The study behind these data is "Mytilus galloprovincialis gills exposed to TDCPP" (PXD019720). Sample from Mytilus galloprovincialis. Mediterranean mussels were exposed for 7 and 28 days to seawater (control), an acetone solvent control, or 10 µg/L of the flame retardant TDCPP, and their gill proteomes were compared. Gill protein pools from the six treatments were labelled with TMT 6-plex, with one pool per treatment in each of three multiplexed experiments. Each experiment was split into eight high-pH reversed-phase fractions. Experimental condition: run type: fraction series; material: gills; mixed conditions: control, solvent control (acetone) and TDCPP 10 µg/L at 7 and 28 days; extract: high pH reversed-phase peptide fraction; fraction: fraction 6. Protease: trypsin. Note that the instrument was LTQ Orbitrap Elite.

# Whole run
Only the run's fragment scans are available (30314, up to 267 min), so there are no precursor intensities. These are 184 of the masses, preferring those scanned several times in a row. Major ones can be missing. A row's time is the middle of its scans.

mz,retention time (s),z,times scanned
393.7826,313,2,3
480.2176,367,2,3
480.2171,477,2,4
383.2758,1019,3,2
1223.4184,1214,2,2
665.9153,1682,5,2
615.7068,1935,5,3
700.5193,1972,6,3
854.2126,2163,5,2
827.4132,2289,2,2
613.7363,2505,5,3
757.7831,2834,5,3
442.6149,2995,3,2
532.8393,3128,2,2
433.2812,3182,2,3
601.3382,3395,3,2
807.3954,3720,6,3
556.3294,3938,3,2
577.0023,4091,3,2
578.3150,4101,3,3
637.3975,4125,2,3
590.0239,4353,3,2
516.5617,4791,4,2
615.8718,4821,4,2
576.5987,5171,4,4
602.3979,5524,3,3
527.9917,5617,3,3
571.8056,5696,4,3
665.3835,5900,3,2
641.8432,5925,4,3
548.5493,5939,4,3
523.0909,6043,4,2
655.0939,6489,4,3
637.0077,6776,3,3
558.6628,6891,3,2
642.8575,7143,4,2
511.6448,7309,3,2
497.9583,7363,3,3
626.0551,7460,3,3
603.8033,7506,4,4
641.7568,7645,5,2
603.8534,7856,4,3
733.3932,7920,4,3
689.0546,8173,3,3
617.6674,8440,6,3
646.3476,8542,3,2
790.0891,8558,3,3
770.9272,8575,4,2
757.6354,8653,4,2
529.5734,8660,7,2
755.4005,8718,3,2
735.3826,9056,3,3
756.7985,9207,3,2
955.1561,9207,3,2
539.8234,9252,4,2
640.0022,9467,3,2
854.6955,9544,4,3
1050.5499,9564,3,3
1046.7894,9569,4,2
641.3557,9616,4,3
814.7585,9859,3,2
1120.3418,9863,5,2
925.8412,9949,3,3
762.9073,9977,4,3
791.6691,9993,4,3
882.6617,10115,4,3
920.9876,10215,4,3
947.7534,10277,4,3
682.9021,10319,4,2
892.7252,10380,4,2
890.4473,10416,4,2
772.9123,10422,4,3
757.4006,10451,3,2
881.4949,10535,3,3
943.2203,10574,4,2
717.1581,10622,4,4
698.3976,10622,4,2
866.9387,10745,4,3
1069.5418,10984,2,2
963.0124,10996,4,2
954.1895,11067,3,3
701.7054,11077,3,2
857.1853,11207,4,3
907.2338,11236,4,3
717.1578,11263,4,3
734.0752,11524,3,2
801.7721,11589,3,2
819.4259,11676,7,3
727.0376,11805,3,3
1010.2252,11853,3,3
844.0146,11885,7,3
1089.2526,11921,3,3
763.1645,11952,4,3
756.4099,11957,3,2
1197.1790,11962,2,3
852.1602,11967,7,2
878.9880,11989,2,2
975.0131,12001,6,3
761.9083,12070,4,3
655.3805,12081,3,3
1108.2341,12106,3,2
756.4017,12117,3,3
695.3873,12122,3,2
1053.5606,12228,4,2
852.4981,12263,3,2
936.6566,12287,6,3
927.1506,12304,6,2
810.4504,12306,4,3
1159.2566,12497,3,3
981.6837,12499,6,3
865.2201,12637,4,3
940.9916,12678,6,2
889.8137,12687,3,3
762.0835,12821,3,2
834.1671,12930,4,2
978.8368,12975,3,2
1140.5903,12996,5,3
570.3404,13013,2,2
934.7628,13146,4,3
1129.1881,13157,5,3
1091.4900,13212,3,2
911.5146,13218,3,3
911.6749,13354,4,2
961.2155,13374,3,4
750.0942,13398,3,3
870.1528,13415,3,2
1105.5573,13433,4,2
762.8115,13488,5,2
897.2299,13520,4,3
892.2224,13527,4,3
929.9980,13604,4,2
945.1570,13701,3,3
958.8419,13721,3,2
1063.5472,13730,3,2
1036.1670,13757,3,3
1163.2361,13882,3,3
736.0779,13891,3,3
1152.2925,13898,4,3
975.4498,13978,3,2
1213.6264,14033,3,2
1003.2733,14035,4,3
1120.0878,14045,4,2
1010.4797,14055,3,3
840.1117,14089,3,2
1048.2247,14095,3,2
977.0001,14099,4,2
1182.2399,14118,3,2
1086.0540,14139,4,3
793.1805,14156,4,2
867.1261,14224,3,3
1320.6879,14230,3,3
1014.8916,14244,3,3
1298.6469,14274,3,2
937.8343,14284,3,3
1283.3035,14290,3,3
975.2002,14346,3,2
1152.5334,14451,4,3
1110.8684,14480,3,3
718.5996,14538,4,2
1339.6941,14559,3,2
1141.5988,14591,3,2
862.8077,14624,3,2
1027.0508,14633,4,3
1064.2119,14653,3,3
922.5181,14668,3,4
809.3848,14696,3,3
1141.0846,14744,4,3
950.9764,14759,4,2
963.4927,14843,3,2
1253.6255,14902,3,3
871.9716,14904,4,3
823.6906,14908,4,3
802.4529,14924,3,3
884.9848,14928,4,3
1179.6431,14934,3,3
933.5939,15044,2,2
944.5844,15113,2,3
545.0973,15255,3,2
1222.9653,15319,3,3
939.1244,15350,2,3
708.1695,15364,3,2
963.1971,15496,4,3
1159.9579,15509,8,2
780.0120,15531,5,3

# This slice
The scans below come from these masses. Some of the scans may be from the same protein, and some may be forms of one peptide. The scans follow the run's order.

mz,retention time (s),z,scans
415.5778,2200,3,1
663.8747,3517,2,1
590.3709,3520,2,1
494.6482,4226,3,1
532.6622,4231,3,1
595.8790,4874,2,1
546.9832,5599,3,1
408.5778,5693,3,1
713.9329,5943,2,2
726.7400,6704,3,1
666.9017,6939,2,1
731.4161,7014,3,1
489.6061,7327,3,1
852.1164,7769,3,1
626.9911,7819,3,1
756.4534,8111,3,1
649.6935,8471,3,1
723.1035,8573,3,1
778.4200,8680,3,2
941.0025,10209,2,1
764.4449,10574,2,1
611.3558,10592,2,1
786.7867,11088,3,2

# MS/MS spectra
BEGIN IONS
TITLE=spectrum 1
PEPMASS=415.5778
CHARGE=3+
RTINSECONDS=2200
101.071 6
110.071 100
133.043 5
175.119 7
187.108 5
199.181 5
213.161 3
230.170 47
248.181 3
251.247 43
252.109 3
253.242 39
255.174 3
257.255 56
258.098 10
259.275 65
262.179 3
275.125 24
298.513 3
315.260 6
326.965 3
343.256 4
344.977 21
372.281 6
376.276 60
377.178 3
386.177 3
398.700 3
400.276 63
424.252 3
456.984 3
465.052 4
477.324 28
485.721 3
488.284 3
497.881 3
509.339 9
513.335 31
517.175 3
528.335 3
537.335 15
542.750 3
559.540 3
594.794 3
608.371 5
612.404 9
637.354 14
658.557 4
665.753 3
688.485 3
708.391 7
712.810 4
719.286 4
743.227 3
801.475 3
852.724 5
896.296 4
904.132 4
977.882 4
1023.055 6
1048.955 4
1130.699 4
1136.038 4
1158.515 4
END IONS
Putative peptide: (+229.16)-LGHAC(+57.02)TK(+229.16) [99%]
Protein: Uncharacterized protein (MGAL_10B070438, A0A8B6BPA2)
Fragment matches: 110.07 -> imm H, 133.04 -> imm C(cam), 230.17 -> tag ion, 315.26 -> a1, 343.26 -> b1, 372.28 -> a2, 376.28 -> y1, 400.28 -> b2, 477.32 -> y2, 509.34 -> a3, 537.34 -> b3, 608.37 -> b4, 637.35 -> y3, 708.39 -> y4

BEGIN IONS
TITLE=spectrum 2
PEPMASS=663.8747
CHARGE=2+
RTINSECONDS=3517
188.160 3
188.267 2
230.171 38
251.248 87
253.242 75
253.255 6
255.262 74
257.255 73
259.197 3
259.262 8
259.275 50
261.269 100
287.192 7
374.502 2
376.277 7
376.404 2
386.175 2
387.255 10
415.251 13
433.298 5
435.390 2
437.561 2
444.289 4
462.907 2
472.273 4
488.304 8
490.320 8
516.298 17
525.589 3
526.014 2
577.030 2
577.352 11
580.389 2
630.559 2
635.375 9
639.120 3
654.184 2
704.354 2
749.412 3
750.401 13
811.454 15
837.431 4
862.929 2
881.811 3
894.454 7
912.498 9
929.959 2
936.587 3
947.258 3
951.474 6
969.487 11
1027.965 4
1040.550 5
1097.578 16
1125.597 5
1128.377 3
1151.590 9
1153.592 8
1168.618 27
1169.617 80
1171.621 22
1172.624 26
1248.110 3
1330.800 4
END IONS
Putative peptide: (+229.16)-GQTFSSGGK(+229.16) [99%]
Protein: phosphoglucomutase (alpha-D-glucose-1,6-bisphosphate-dependent) (MGAL_10B086985, A0A8B6GQR1)
Fragment matches: 230.17 -> tag ion, 259.20 -> a1, 287.19 -> b1, 376.28 -> y1, 387.26 -> a2, 415.25 -> b2, 433.30 -> y2, 488.30 -> a3, 490.32 -> y3, 516.30 -> b3, 577.35 -> y4, 750.40 -> b5, 811.45 -> y6, 837.43 -> b6, 894.45 -> b7, 912.50 -> y7, 951.47 -> b8

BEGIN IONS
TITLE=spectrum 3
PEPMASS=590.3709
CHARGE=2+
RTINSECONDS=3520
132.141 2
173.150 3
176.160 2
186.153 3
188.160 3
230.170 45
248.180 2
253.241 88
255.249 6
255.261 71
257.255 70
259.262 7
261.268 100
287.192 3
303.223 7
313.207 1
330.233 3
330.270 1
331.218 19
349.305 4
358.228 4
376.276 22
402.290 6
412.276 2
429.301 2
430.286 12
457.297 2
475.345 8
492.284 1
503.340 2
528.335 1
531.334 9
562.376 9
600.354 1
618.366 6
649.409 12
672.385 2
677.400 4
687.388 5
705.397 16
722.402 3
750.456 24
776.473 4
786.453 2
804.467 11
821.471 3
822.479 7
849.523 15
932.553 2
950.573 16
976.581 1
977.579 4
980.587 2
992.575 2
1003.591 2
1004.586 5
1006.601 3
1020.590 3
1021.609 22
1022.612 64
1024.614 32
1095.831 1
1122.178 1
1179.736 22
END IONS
Putative peptide: (+229.16)-TVTSSVK(+229.16) [99%]
Protein: Chromo domain-containing protein (MGAL_10B082718, A0A8B6CJE0)
Fragment matches: 230.17 -> tag ion, 303.22 -> a1, 331.22 -> b1, 376.28 -> y1, 402.29 -> a2, 412.28 -> b2-H2O, 430.29 -> b2, 475.35 -> y2, 503.34 -> a3, 531.33 -> b3, 562.38 -> y3, 600.35 -> b4-H2O, 618.37 -> b4, 649.41 -> y4, 677.40 -> a5, 687.39 -> b5-H2O, 705.40 -> b5, 750.46 -> y5, 776.47 -> a6, 786.45 -> b6-H2O, 804.47 -> b6, 849.52 -> y6, 1179.74 -> precursor
Another precursor seems to contribute: (+229.16)-QVAGSMK(+229.16)/2 at m/z 589.85, with 457.30 -> b2, 528.34 -> b3, 672.39 -> b5, 722.40 -> y5, 821.47 -> y6

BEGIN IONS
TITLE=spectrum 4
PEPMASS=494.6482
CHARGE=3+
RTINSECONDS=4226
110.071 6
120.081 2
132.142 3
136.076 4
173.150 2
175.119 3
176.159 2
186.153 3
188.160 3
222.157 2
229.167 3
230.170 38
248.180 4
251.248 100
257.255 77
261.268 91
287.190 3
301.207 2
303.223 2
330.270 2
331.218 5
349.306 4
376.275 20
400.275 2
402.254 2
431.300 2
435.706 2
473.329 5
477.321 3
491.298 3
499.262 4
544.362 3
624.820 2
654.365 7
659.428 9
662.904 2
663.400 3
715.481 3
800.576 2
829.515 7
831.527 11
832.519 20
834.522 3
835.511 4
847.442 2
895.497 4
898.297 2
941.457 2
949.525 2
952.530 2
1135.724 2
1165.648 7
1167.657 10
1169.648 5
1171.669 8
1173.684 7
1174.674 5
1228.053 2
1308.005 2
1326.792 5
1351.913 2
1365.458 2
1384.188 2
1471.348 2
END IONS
Putative peptide: (+229.16)-K(+229.16)GAIYDK(+229.16) [90%]
Protein: Iron-binding zinc finger CDGSH type domain-containing protein (MGAL_10B089103, A0A8B6GLU3)
Fragment matches: 136.08 -> imm Y, 230.17 -> tag ion, 376.28 -> y1, 491.30 -> y2, 654.37 -> y3, 715.48 -> b3, 895.50 -> y6

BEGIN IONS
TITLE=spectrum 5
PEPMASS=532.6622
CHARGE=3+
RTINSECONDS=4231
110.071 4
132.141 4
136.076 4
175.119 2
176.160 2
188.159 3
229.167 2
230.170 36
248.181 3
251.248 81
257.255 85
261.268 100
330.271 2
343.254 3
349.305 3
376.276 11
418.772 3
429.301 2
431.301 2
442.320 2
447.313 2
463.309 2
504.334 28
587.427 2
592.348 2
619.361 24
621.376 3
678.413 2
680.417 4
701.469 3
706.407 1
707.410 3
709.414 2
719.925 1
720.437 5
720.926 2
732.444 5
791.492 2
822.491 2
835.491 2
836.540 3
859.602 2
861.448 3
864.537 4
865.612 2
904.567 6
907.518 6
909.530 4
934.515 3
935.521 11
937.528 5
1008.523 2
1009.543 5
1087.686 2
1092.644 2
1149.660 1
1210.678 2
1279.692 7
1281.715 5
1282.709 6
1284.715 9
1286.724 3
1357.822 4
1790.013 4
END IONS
Putative peptide: (+229.16)-K(+229.16)NYIN(+0.98)GAK(+229.16) [99%]
Protein: Cytosolic nonspecific dipeptidase (MGAL_10B057153, A0A8B6GU63)
Fragment matches: 136.08 -> imm Y, 230.17 -> tag ion, 376.28 -> y1, 429.30 -> y2-H2O, 447.31 -> y2, 504.33 -> y3, 587.43 -> b1, 619.36 -> y4, 701.47 -> b2, 732.44 -> y5, 836.54 -> a3, 864.54 -> b3, 1009.54 -> y7, 1092.64 -> b5, 1149.66 -> b6

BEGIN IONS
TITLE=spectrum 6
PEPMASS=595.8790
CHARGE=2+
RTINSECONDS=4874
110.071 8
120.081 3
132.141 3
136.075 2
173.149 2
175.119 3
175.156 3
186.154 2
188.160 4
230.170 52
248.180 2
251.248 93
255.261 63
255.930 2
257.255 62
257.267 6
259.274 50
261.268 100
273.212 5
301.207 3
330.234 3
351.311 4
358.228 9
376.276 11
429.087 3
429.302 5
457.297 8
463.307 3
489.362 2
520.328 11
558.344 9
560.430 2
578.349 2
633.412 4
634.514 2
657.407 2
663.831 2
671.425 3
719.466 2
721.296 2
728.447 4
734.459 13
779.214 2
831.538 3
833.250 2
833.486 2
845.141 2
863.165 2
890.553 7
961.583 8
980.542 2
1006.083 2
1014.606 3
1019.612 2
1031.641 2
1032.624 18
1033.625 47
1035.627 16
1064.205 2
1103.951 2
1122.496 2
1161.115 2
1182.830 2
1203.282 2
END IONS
Putative peptide: (+229.16)-AGVTLGSK(+229.16) [90%]
Protein: Sorbitol dehydrogenase (MGAL_10B043814, A0A8B6C0Z1)
Fragment matches: 230.17 -> tag ion, 273.21 -> a1, 301.21 -> b1, 330.23 -> a2, 358.23 -> b2, 376.28 -> y1, 429.30 -> a3, 457.30 -> b3, 463.31 -> y2, 520.33 -> y3, 558.34 -> b4, 633.41 -> y4, 671.43 -> b5, 728.45 -> b6, 734.46 -> y5, 890.55 -> y7

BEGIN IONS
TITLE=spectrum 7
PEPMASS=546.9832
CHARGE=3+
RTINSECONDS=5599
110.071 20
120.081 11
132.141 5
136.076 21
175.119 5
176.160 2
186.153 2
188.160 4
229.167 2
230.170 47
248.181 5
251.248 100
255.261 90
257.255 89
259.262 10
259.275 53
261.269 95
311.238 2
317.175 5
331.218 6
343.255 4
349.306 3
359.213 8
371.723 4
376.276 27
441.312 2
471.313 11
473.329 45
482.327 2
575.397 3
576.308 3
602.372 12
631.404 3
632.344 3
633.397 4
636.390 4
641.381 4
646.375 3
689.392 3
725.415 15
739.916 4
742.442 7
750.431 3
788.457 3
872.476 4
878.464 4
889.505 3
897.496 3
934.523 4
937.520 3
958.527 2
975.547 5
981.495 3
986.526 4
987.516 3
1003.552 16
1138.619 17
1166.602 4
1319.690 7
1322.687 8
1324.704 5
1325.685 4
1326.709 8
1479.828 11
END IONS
Putative peptide: (+229.16)-LRQDFNYPK(+229.16) [99%]
Protein: Kynureninase (KYNU, A0A8B6D2X9)
Fragment matches: 120.08 -> imm F, 136.08 -> imm Y, 230.17 -> tag ion, 343.26 -> b1, 371.72 -> b4++, 376.28 -> y1, 473.33 -> y2, 482.33 -> b2-NH3, 632.34 -> b8++, 636.39 -> y3, 725.42 -> b4-NH3, 742.44 -> b4, 750.43 -> y4, 872.48 -> b5-NH3, 889.51 -> b5, 897.50 -> y5, 986.53 -> b6-NH3, 1003.55 -> b6, 1138.62 -> a7, 1166.60 -> b7

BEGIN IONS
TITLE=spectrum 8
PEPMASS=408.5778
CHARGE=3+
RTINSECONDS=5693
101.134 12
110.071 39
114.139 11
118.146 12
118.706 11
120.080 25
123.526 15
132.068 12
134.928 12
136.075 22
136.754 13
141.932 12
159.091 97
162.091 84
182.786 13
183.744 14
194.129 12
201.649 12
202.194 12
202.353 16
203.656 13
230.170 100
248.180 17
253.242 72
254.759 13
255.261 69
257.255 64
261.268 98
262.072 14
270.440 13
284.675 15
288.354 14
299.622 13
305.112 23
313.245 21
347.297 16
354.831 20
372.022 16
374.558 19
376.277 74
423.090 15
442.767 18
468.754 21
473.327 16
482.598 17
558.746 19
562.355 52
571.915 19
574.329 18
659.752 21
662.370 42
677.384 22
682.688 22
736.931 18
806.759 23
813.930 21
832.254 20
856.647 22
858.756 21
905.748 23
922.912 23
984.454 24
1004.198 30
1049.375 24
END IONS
Putative peptide: unknown

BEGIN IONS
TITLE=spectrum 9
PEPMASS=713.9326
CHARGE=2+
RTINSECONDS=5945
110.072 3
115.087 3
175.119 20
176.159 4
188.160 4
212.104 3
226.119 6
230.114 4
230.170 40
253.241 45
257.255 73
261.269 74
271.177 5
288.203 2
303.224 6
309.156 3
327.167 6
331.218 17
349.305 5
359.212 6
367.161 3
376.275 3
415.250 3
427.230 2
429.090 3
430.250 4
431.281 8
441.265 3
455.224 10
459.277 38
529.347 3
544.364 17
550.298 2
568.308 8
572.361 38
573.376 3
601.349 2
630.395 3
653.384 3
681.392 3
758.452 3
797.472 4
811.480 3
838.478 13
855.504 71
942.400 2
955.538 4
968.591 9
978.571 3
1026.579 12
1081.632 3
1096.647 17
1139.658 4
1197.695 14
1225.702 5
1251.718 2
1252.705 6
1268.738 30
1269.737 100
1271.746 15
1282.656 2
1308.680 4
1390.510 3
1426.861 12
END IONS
Putative peptide: (+229.16)-TQIPQTGAIIR [99%]
Protein: Prostaglandin-H2 D-isomerase / glutathione transferase (MGAL_10B031995, A0A8B6BZQ5)
Fragment matches: 175.12 -> y1, 212.10 -> internal-TGA-H2O, 230.11 -> internal-TGA, 230.17 -> tag ion, 271.18 -> y2-NH3, 288.20 -> y2, 303.22 -> a1, 309.16 -> internal-PQT-H2O, 327.17 -> internal-PQT, 331.22 -> b1, 431.28 -> a2, 441.27 -> b2-H2O, 455.22 -> internal-PQTGA, 459.28 -> b2, 529.35 -> y5, 544.36 -> a3, 568.31 -> internal-PQTGAI, 572.36 -> b3, 630.40 -> y6, 758.45 -> y7, 797.47 -> b5, 838.48 -> y8-NH3, 855.50 -> y8, 955.54 -> b7, 968.59 -> y9, 1026.58 -> b8, 1096.65 -> y10, 1139.66 -> b9, 1426.86 -> precursor

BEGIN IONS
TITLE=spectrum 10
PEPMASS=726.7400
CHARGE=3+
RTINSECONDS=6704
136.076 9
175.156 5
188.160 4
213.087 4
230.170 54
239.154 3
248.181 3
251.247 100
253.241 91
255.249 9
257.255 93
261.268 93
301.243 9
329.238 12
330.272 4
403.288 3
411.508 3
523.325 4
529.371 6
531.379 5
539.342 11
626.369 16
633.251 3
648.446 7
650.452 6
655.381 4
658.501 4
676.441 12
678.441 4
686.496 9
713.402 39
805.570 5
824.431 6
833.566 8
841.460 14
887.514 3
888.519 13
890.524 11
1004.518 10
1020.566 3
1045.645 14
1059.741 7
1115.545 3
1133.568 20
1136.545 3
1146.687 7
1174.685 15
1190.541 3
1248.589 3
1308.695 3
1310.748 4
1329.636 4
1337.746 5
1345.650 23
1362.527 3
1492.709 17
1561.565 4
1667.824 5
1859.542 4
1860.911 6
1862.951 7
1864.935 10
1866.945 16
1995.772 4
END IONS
Putative peptide: (+229.16)-VK(+229.16)FPDEYQSSK(+229.16)Y [99%]
Protein: Signal peptidase complex subunit 3 (MGAL_10B076934, A0A8B6FDM2)
Fragment matches: 136.08 -> imm Y, 230.17 -> tag ion, 301.24 -> a1, 329.24 -> b1, 523.33 -> b5++, 539.34 -> y2, 626.37 -> y3, 633.25 -> internal-PDEYQ, 658.50 -> a2, 686.50 -> b2, 713.40 -> y4, 805.57 -> a3, 824.43 -> y5-NH3, 833.57 -> b3, 841.46 -> y5, 1004.52 -> y6, 1045.65 -> b5, 1115.55 -> y7-H2O, 1133.57 -> y7, 1146.69 -> a6, 1174.69 -> b6, 1248.59 -> y8, 1337.75 -> b7, 1345.65 -> y9, 1492.71 -> y10

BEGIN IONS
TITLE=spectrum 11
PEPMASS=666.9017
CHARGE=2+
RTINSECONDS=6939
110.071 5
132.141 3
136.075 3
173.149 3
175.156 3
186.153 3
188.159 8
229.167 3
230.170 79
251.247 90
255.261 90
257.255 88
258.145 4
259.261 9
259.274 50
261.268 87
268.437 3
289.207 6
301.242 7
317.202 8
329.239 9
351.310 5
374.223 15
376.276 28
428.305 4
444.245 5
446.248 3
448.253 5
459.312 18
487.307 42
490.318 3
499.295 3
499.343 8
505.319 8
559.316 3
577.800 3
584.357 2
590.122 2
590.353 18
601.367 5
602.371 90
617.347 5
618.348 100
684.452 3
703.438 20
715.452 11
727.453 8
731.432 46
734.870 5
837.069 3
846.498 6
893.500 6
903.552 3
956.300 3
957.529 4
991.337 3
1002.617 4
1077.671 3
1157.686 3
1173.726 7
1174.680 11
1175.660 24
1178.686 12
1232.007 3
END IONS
Putative peptide: (+229.16)-SGLMIPEK(+229.16) [99%]
Protein: 10 kDa heat shock protein, mitochondrial (MGAL_10B046844, A0A8B6GRZ3)
Fragment matches: 230.17 -> tag ion, 289.21 -> a1, 317.20 -> b1, 374.22 -> b2, 376.28 -> y1, 459.31 -> a3, 487.31 -> b3, 505.32 -> y2, 584.36 -> y3-H2O, 590.35 -> a4, 602.37 -> y3, 618.35 -> b4, 703.44 -> a5, 715.45 -> y4, 731.43 -> b5, 846.50 -> y5, 957.53 -> b7

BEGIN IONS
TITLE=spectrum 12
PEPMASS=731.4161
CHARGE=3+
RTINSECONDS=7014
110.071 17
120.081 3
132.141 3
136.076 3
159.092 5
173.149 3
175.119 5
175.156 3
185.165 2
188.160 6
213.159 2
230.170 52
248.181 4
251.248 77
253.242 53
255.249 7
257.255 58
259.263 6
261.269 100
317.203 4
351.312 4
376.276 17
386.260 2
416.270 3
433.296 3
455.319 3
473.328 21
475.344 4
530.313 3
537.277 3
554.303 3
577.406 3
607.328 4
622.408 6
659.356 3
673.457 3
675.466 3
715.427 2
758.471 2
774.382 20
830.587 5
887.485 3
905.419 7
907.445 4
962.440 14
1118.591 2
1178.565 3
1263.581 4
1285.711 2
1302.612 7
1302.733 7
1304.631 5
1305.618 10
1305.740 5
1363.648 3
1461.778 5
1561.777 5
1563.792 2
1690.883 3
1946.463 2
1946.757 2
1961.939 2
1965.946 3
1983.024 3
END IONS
Putative peptide: (+229.16)-SVNEDMGPFGVK(+229.16)PK(+229.16) [99%]
Protein: PH domain-containing protein (MGAL_10B061972, A0A8B6BZ80)
Fragment matches: 120.08 -> imm F, 230.17 -> tag ion, 317.20 -> b1, 376.28 -> y1, 416.27 -> b2, 455.32 -> y2-H2O, 473.33 -> y2, 530.31 -> b3, 659.36 -> b4, 774.38 -> b5, 830.59 -> y3, 905.42 -> b6, 962.44 -> b7, 1263.58 -> b10

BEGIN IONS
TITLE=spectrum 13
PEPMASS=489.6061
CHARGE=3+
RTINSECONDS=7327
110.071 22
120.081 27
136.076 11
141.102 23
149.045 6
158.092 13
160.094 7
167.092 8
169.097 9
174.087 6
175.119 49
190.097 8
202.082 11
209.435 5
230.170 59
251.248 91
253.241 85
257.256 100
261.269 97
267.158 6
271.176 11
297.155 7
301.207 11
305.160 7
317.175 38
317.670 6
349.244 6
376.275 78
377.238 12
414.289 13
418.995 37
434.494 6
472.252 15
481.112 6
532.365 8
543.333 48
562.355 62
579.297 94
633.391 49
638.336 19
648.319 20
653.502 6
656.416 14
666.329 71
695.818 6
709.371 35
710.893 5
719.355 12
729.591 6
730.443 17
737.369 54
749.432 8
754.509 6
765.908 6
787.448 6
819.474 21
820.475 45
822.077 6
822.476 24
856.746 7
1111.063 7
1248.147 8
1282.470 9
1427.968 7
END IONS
Putative peptide: (+229.16)-FSDSAPAWK(+229.16) [99%]
Protein: Chromo domain-containing protein (MGAL_10B082718, A0A8B6CJE0)
Fragment matches: 120.08 -> imm F, 230.17 -> tag ion, 349.24 -> a1, 376.28 -> y1, 377.24 -> b1, 562.36 -> y2, 579.30 -> b3, 633.39 -> y3, 638.34 -> a4, 648.32 -> b4-H2O, 666.33 -> b4, 709.37 -> a5, 719.36 -> b5-H2O, 730.44 -> y4, 737.37 -> b5

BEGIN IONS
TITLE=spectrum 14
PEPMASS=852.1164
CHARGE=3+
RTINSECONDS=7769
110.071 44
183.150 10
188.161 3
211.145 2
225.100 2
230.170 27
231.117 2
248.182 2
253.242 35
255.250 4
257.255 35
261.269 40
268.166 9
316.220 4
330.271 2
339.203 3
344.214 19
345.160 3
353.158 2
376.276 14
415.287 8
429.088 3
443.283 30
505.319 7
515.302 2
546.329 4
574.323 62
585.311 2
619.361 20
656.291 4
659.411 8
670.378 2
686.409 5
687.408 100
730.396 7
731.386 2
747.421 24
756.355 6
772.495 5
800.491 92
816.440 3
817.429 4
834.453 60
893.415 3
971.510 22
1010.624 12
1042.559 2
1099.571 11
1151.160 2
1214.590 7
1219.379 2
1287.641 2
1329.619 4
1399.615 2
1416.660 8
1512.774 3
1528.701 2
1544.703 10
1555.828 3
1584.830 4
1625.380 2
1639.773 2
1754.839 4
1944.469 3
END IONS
Putative peptide: (+229.16)-NVMLLPIGASDDGAHSQNEK(+229.16) [99%]
Protein: Cytosolic nonspecific dipeptidase (MGAL_10B057153, A0A8B6GU63)
Fragment matches: 110.07 -> imm H, 183.15 -> internal-LP-CO, 211.15 -> internal-LP, 225.10 -> internal-HS, 230.17 -> tag ion, 231.12 -> internal-VM, 268.17 -> internal-PIG, 316.22 -> a1, 339.20 -> internal-PIGA, 344.21 -> b1, 353.16 -> internal-HSQ, 376.28 -> y1, 415.29 -> a2, 443.28 -> b2, 505.32 -> y2, 546.33 -> a3, 574.32 -> b3, 619.36 -> y3, 659.41 -> a4, 670.38 -> b4-NH3, 687.41 -> b4, 730.40 -> y4-NH3, 747.42 -> y4, 772.50 -> a5, 800.49 -> b5, 816.44 -> y5-H2O, 817.43 -> y5-NH3, 834.45 -> y5, 971.51 -> y6, 1010.62 -> b7, 1042.56 -> y7, 1099.57 -> y8, 1214.59 -> y9, 1329.62 -> y10, 1399.62 -> y11-NH3, 1416.66 -> y11, 1544.70 -> y13, 1639.77 -> y14-H2O, 1754.84 -> y15

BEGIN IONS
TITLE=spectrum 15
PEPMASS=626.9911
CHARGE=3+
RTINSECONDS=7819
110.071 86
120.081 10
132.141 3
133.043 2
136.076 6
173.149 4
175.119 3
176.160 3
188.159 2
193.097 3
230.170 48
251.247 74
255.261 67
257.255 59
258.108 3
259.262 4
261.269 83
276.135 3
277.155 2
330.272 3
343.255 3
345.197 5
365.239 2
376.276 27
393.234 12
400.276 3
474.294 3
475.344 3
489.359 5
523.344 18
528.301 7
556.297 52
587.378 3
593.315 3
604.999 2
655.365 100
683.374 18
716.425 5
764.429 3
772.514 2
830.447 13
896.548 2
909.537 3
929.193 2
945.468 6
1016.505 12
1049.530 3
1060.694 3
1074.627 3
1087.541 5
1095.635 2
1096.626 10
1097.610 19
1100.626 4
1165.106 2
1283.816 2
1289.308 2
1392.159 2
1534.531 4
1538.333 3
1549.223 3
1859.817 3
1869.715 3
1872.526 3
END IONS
Putative peptide: (+229.16)-YYVHAADFC(+57.02)FK(+229.16) [99%]
Protein: Sorbitol dehydrogenase (MGAL_10B043814, A0A8B6C0Z1)
Fragment matches: 110.07 -> imm H, 120.08 -> imm F, 133.04 -> imm C(cam), 136.08 -> imm Y, 230.17 -> tag ion, 258.11 -> internal-AAD, 365.24 -> a1, 376.28 -> y1, 393.23 -> b1, 523.34 -> y2, 528.30 -> a2, 556.30 -> b2, 655.37 -> b3, 683.37 -> y3, 830.45 -> y4, 945.47 -> y5, 1016.51 -> y6, 1049.53 -> b7, 1087.54 -> y7

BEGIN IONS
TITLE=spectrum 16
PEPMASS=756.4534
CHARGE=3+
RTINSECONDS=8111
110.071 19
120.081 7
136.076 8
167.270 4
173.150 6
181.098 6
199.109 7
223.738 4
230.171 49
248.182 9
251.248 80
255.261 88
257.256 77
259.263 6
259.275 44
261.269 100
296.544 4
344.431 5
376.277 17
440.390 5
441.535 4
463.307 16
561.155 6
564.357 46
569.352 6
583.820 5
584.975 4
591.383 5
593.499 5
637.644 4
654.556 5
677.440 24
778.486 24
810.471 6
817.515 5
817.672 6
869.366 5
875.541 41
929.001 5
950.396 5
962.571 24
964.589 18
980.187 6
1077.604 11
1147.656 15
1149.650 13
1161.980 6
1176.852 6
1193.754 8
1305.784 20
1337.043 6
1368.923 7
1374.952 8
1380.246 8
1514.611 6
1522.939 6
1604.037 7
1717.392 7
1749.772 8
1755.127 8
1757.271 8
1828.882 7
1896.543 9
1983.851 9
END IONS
Putative peptide: (+229.16)-TK(+229.16)EFILDSPTLTSK(+229.16) [99%]
Protein: Acyl-coenzyme A oxidase (MGAL_10B036299, A0A8B6CAR6)
Fragment matches: 120.08 -> imm F, 230.17 -> tag ion, 376.28 -> y1, 463.31 -> y2, 564.36 -> y3, 677.44 -> y4, 778.49 -> y5, 817.52 -> b3, 875.54 -> y6, 962.57 -> y7, 964.59 -> b4, 1077.60 -> y8, 1305.78 -> b7

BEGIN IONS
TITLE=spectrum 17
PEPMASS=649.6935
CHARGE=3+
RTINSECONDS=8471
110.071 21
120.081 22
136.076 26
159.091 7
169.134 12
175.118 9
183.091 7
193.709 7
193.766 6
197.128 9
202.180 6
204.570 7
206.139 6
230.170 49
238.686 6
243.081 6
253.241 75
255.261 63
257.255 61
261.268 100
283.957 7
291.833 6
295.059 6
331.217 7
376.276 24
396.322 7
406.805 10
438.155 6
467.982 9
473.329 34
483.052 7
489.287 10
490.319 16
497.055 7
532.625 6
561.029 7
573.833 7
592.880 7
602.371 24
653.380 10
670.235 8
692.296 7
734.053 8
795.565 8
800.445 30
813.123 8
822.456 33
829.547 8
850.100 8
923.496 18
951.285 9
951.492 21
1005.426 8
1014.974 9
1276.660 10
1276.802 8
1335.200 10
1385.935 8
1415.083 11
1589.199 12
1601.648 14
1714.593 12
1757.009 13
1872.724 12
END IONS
Putative peptide: (+229.16)-TGTLYGEPVFYNK(+229.16) [99%]
Protein: NADH dehydrogenase [ubiquinone] 1 alpha subcomplex subunit 13 (MGAL_10B012297, A0A8B6CUD5)
Fragment matches: 120.08 -> imm F, 136.08 -> imm Y, 230.17 -> tag ion, 331.22 -> b1, 376.28 -> y1, 489.29 -> b3, 490.32 -> y2, 602.37 -> b4, 653.38 -> y3, 800.45 -> y4, 822.46 -> b6, 951.49 -> b7

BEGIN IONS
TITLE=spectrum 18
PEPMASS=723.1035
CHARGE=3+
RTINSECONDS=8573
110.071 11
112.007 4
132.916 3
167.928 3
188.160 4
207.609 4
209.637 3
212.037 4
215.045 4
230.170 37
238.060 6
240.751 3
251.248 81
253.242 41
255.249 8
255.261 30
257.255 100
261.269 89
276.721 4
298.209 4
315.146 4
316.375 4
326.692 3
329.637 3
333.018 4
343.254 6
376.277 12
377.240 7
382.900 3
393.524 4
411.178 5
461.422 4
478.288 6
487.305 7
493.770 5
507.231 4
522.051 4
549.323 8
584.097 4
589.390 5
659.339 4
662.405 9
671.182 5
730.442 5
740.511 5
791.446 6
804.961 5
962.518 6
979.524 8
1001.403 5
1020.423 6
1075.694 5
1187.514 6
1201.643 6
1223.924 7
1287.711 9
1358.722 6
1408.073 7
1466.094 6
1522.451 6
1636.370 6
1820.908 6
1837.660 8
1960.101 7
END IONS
Putative peptide: (+229.16)-FTALETSINEVK(+229.16)K(+229.16) [90%]
Protein: WSC domain-containing protein (MGAL_10B039675, A0A8B6FEV9)
Fragment matches: 230.17 -> tag ion, 376.28 -> y1, 377.24 -> b1, 478.29 -> b2, 549.32 -> b3, 662.41 -> b4, 791.45 -> b5, 979.52 -> b7, 1075.69 -> y5

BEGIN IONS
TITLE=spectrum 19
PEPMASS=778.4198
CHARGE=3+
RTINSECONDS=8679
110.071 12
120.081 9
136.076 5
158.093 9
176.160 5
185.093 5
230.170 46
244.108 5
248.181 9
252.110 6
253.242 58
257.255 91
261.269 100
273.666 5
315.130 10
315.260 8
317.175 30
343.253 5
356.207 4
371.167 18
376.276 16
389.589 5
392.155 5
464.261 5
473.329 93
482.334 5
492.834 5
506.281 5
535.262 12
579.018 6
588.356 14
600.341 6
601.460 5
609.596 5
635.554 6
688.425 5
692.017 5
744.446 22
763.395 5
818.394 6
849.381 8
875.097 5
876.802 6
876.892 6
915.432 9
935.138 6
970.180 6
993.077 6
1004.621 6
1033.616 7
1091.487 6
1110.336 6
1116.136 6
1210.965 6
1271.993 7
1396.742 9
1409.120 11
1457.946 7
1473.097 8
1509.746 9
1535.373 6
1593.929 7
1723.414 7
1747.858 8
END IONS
Putative peptide: unassigned

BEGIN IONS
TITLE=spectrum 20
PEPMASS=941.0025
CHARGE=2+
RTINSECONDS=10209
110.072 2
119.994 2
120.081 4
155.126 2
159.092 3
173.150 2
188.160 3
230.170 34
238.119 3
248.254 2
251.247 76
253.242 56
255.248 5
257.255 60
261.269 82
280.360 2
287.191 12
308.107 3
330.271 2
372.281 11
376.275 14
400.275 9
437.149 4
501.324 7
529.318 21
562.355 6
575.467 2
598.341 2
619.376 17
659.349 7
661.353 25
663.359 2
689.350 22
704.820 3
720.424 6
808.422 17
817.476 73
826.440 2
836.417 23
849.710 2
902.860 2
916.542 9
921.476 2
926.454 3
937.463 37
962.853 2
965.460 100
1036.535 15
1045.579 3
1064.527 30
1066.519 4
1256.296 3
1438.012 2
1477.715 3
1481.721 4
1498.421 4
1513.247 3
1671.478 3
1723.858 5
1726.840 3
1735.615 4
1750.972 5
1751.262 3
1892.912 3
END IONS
Putative peptide: (+229.16)-GLEC(+57.02)FEVPTGWK(+229.16) [99%]
Protein: phosphoglucomutase (alpha-D-glucose-1,6-bisphosphate-dependent) (MGAL_10B086985, A0A8B6GQR1)
Fragment matches: 120.08 -> imm F, 159.09 -> imm W, 230.17 -> tag ion, 287.19 -> b1, 308.11 -> internal-C(+57.02)F, 372.28 -> a2, 376.28 -> y1, 400.28 -> b2, 437.15 -> internal-EC(+57.02)F, 501.32 -> a3, 529.32 -> b3, 562.36 -> y2, 619.38 -> y3, 661.35 -> a4, 689.35 -> b4, 720.42 -> y4, 808.42 -> a5, 817.48 -> y5, 836.42 -> b5, 916.54 -> y6, 937.46 -> a6, 965.46 -> b6, 1036.54 -> a7, 1045.58 -> y7, 1064.53 -> b7, 1481.72 -> y10

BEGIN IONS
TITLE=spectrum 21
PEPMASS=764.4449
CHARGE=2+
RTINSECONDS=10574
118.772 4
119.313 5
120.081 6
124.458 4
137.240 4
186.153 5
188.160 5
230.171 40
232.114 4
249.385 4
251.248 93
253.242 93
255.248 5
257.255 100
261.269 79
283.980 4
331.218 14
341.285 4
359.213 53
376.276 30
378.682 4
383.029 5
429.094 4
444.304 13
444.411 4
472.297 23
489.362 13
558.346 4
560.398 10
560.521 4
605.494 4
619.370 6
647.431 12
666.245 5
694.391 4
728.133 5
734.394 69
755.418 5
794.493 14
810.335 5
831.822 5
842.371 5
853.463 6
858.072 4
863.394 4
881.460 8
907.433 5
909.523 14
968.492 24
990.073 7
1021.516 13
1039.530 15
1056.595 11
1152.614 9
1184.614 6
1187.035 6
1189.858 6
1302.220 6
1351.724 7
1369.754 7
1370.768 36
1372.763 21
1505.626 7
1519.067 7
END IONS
Putative peptide: (+229.16)-EIFDFSAIK(+229.16) [99%]
Protein: phosphoglucomutase (alpha-D-glucose-1,6-bisphosphate-dependent) (MGAL_10B086985, A0A8B6GQR1)
Fragment matches: 120.08 -> imm F, 230.17 -> tag ion, 331.22 -> a1, 359.21 -> b1, 376.28 -> y1, 444.30 -> a2, 472.30 -> b2, 489.36 -> y2, 560.40 -> y3, 619.37 -> b3, 647.43 -> y4, 734.39 -> b4, 794.49 -> y5, 853.46 -> a5, 881.46 -> b5, 909.52 -> y6, 968.49 -> b6, 1021.52 -> b7-H2O, 1039.53 -> b7, 1056.60 -> y7, 1152.61 -> b8

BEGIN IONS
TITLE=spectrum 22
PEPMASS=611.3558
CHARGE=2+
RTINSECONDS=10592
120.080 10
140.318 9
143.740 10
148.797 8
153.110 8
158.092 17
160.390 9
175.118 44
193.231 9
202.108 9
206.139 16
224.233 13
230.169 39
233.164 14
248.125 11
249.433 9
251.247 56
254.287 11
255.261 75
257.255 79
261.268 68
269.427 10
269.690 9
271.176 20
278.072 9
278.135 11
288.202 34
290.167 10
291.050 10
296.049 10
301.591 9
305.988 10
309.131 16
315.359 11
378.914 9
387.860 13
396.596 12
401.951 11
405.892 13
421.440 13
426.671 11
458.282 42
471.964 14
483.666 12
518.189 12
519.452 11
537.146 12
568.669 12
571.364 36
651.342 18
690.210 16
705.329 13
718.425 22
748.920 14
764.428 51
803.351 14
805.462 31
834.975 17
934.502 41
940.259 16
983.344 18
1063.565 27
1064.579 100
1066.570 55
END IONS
Putative peptide: (+229.16)-LDLFSELR [99%]
Protein: Neurexin (MGAL_10B038868, A0A8B6DK71)
Fragment matches: 120.08 -> imm F, 158.09 -> y1-NH3, 175.12 -> y1, 230.17 -> tag ion, 271.18 -> y2-NH3, 288.20 -> y2, 458.28 -> b2, 571.36 -> b3, 651.34 -> y5, 718.43 -> b4, 764.43 -> y6, 805.46 -> b5, 934.50 -> b6

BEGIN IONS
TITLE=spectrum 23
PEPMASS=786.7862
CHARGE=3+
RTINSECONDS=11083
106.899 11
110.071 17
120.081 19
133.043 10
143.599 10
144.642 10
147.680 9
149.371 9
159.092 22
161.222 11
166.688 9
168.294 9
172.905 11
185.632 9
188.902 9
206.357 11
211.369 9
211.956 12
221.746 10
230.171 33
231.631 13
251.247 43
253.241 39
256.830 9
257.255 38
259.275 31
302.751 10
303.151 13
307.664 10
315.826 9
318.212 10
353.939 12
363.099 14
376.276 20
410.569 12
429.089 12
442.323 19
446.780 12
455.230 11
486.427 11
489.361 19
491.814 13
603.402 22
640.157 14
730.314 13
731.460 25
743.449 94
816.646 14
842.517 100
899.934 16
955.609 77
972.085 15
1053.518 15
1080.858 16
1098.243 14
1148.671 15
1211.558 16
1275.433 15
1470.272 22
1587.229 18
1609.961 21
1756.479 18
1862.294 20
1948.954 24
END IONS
Putative peptide: (+229.16)-LVVSDVIVNDGTWQNIK(+229.16) [99%]
Protein: Neurexin (MGAL_10B038868, A0A8B6DK71)
Fragment matches: 159.09 -> imm W, 230.17 -> tag ion, 376.28 -> y1, 442.32 -> b2, 489.36 -> y2, 603.40 -> y3, 731.46 -> y4, 743.45 -> b5, 842.52 -> b6, 955.61 -> b7

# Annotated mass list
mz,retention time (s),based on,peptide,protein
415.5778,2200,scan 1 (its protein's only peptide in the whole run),(+229.16)-LGHAC(+57.02)TK(+229.16),Uncharacterized protein (A0A8B6BPA2) (rests on one peptide)
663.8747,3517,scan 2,(+229.16)-GQTFSSGGK(+229.16),"phosphoglucomutase (alpha-D-glucose-1,6-bisphosphate-dependent) (A0A8B6GQR1)"
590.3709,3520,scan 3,(+229.16)-TVTSSVK(+229.16),Chromo domain-containing protein (A0A8B6CJE0)
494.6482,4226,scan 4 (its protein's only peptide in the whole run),(+229.16)-K(+229.16)GAIYDK(+229.16),Iron-binding zinc finger CDGSH type domain-containing protein (A0A8B6GLU3) (rests on one peptide)
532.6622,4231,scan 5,(+229.16)-K(+229.16)NYIN(+0.98)GAK(+229.16),Cytosolic nonspecific dipeptidase (A0A8B6GU63)
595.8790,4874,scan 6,(+229.16)-AGVTLGSK(+229.16),Sorbitol dehydrogenase (A0A8B6C0Z1)
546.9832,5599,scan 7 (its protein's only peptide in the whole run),(+229.16)-LRQDFNYPK(+229.16),KYNU (rests on one peptide)
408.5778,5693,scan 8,unknown,-
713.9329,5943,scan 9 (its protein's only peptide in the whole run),(+229.16)-TQIPQTGAIIR,Prostaglandin-H2 D-isomerase / glutathione transferase (A0A8B6BZQ5) (rests on one peptide)
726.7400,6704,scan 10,(+229.16)-VK(+229.16)FPDEYQSSK(+229.16)Y,Signal peptidase complex subunit 3 (A0A8B6FDM2)
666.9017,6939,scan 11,(+229.16)-SGLMIPEK(+229.16),"10 kDa heat shock protein, mitochondrial (A0A8B6GRZ3)"
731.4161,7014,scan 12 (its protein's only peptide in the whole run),(+229.16)-SVNEDMGPFGVK(+229.16)PK(+229.16),PH domain-containing protein (A0A8B6BZ80) (rests on one peptide)
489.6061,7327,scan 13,(+229.16)-FSDSAPAWK(+229.16),Chromo domain-containing protein (A0A8B6CJE0)
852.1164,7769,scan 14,(+229.16)-NVMLLPIGASDDGAHSQNEK(+229.16),Cytosolic nonspecific dipeptidase (A0A8B6GU63)
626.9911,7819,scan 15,(+229.16)-YYVHAADFC(+57.02)FK(+229.16),Sorbitol dehydrogenase (A0A8B6C0Z1)
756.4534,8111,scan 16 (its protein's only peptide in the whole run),(+229.16)-TK(+229.16)EFILDSPTLTSK(+229.16),Acyl-coenzyme A oxidase (A0A8B6CAR6) (rests on one peptide)
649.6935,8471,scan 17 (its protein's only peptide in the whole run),(+229.16)-TGTLYGEPVFYNK(+229.16),NADH dehydrogenase [ubiquinone] 1 alpha subcomplex subunit 13 (A0A8B6CUD5) (rests on one peptide)
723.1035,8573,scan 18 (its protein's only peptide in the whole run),(+229.16)-FTALETSINEVK(+229.16)K(+229.16),WSC domain-containing protein (A0A8B6FEV9) (rests on one peptide)
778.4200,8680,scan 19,unknown,-
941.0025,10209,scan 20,(+229.16)-GLEC(+57.02)FEVPTGWK(+229.16),"phosphoglucomutase (alpha-D-glucose-1,6-bisphosphate-dependent) (A0A8B6GQR1)"
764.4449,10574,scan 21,(+229.16)-EIFDFSAIK(+229.16),"phosphoglucomutase (alpha-D-glucose-1,6-bisphosphate-dependent) (A0A8B6GQR1)"
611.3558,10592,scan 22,(+229.16)-LDLFSELR,Neurexin (A0A8B6DK71)
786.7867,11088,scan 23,(+229.16)-LVVSDVIVNDGTWQNIK(+229.16),Neurexin (A0A8B6DK71)

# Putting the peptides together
- Scans 2, 20 and 21: 3 peptides of phosphoglucomutase (alpha-D-glucose-1,6-bisphosphate-dependent) (MGAL_10B086985, A0A8B6GQR1). These scans cover residues 199-207, 304-315 and 411-419 of its 523 residues.
- Scans 3 and 13: 2 peptides of Chromo domain-containing protein (MGAL_10B082718, A0A8B6CJE0). These scans cover residues 140-146 and 153-161 of its 236 residues.
- Scans 5 and 14: 2 peptides of Cytosolic nonspecific dipeptidase (MGAL_10B057153, A0A8B6GU63). These scans cover residues 119-138 and 142-149 of its 162 residues.
- Scans 6 and 15: 2 peptides of Sorbitol dehydrogenase (MGAL_10B043814, A0A8B6C0Z1). These scans cover residues 128-138 and 164-171 of its 195 residues.
- Scans 22 and 23: 2 peptides of Neurexin (MGAL_10B038868, A0A8B6DK71). These scans cover residues 1710-1726 and 2012-2019 of its 3006 residues.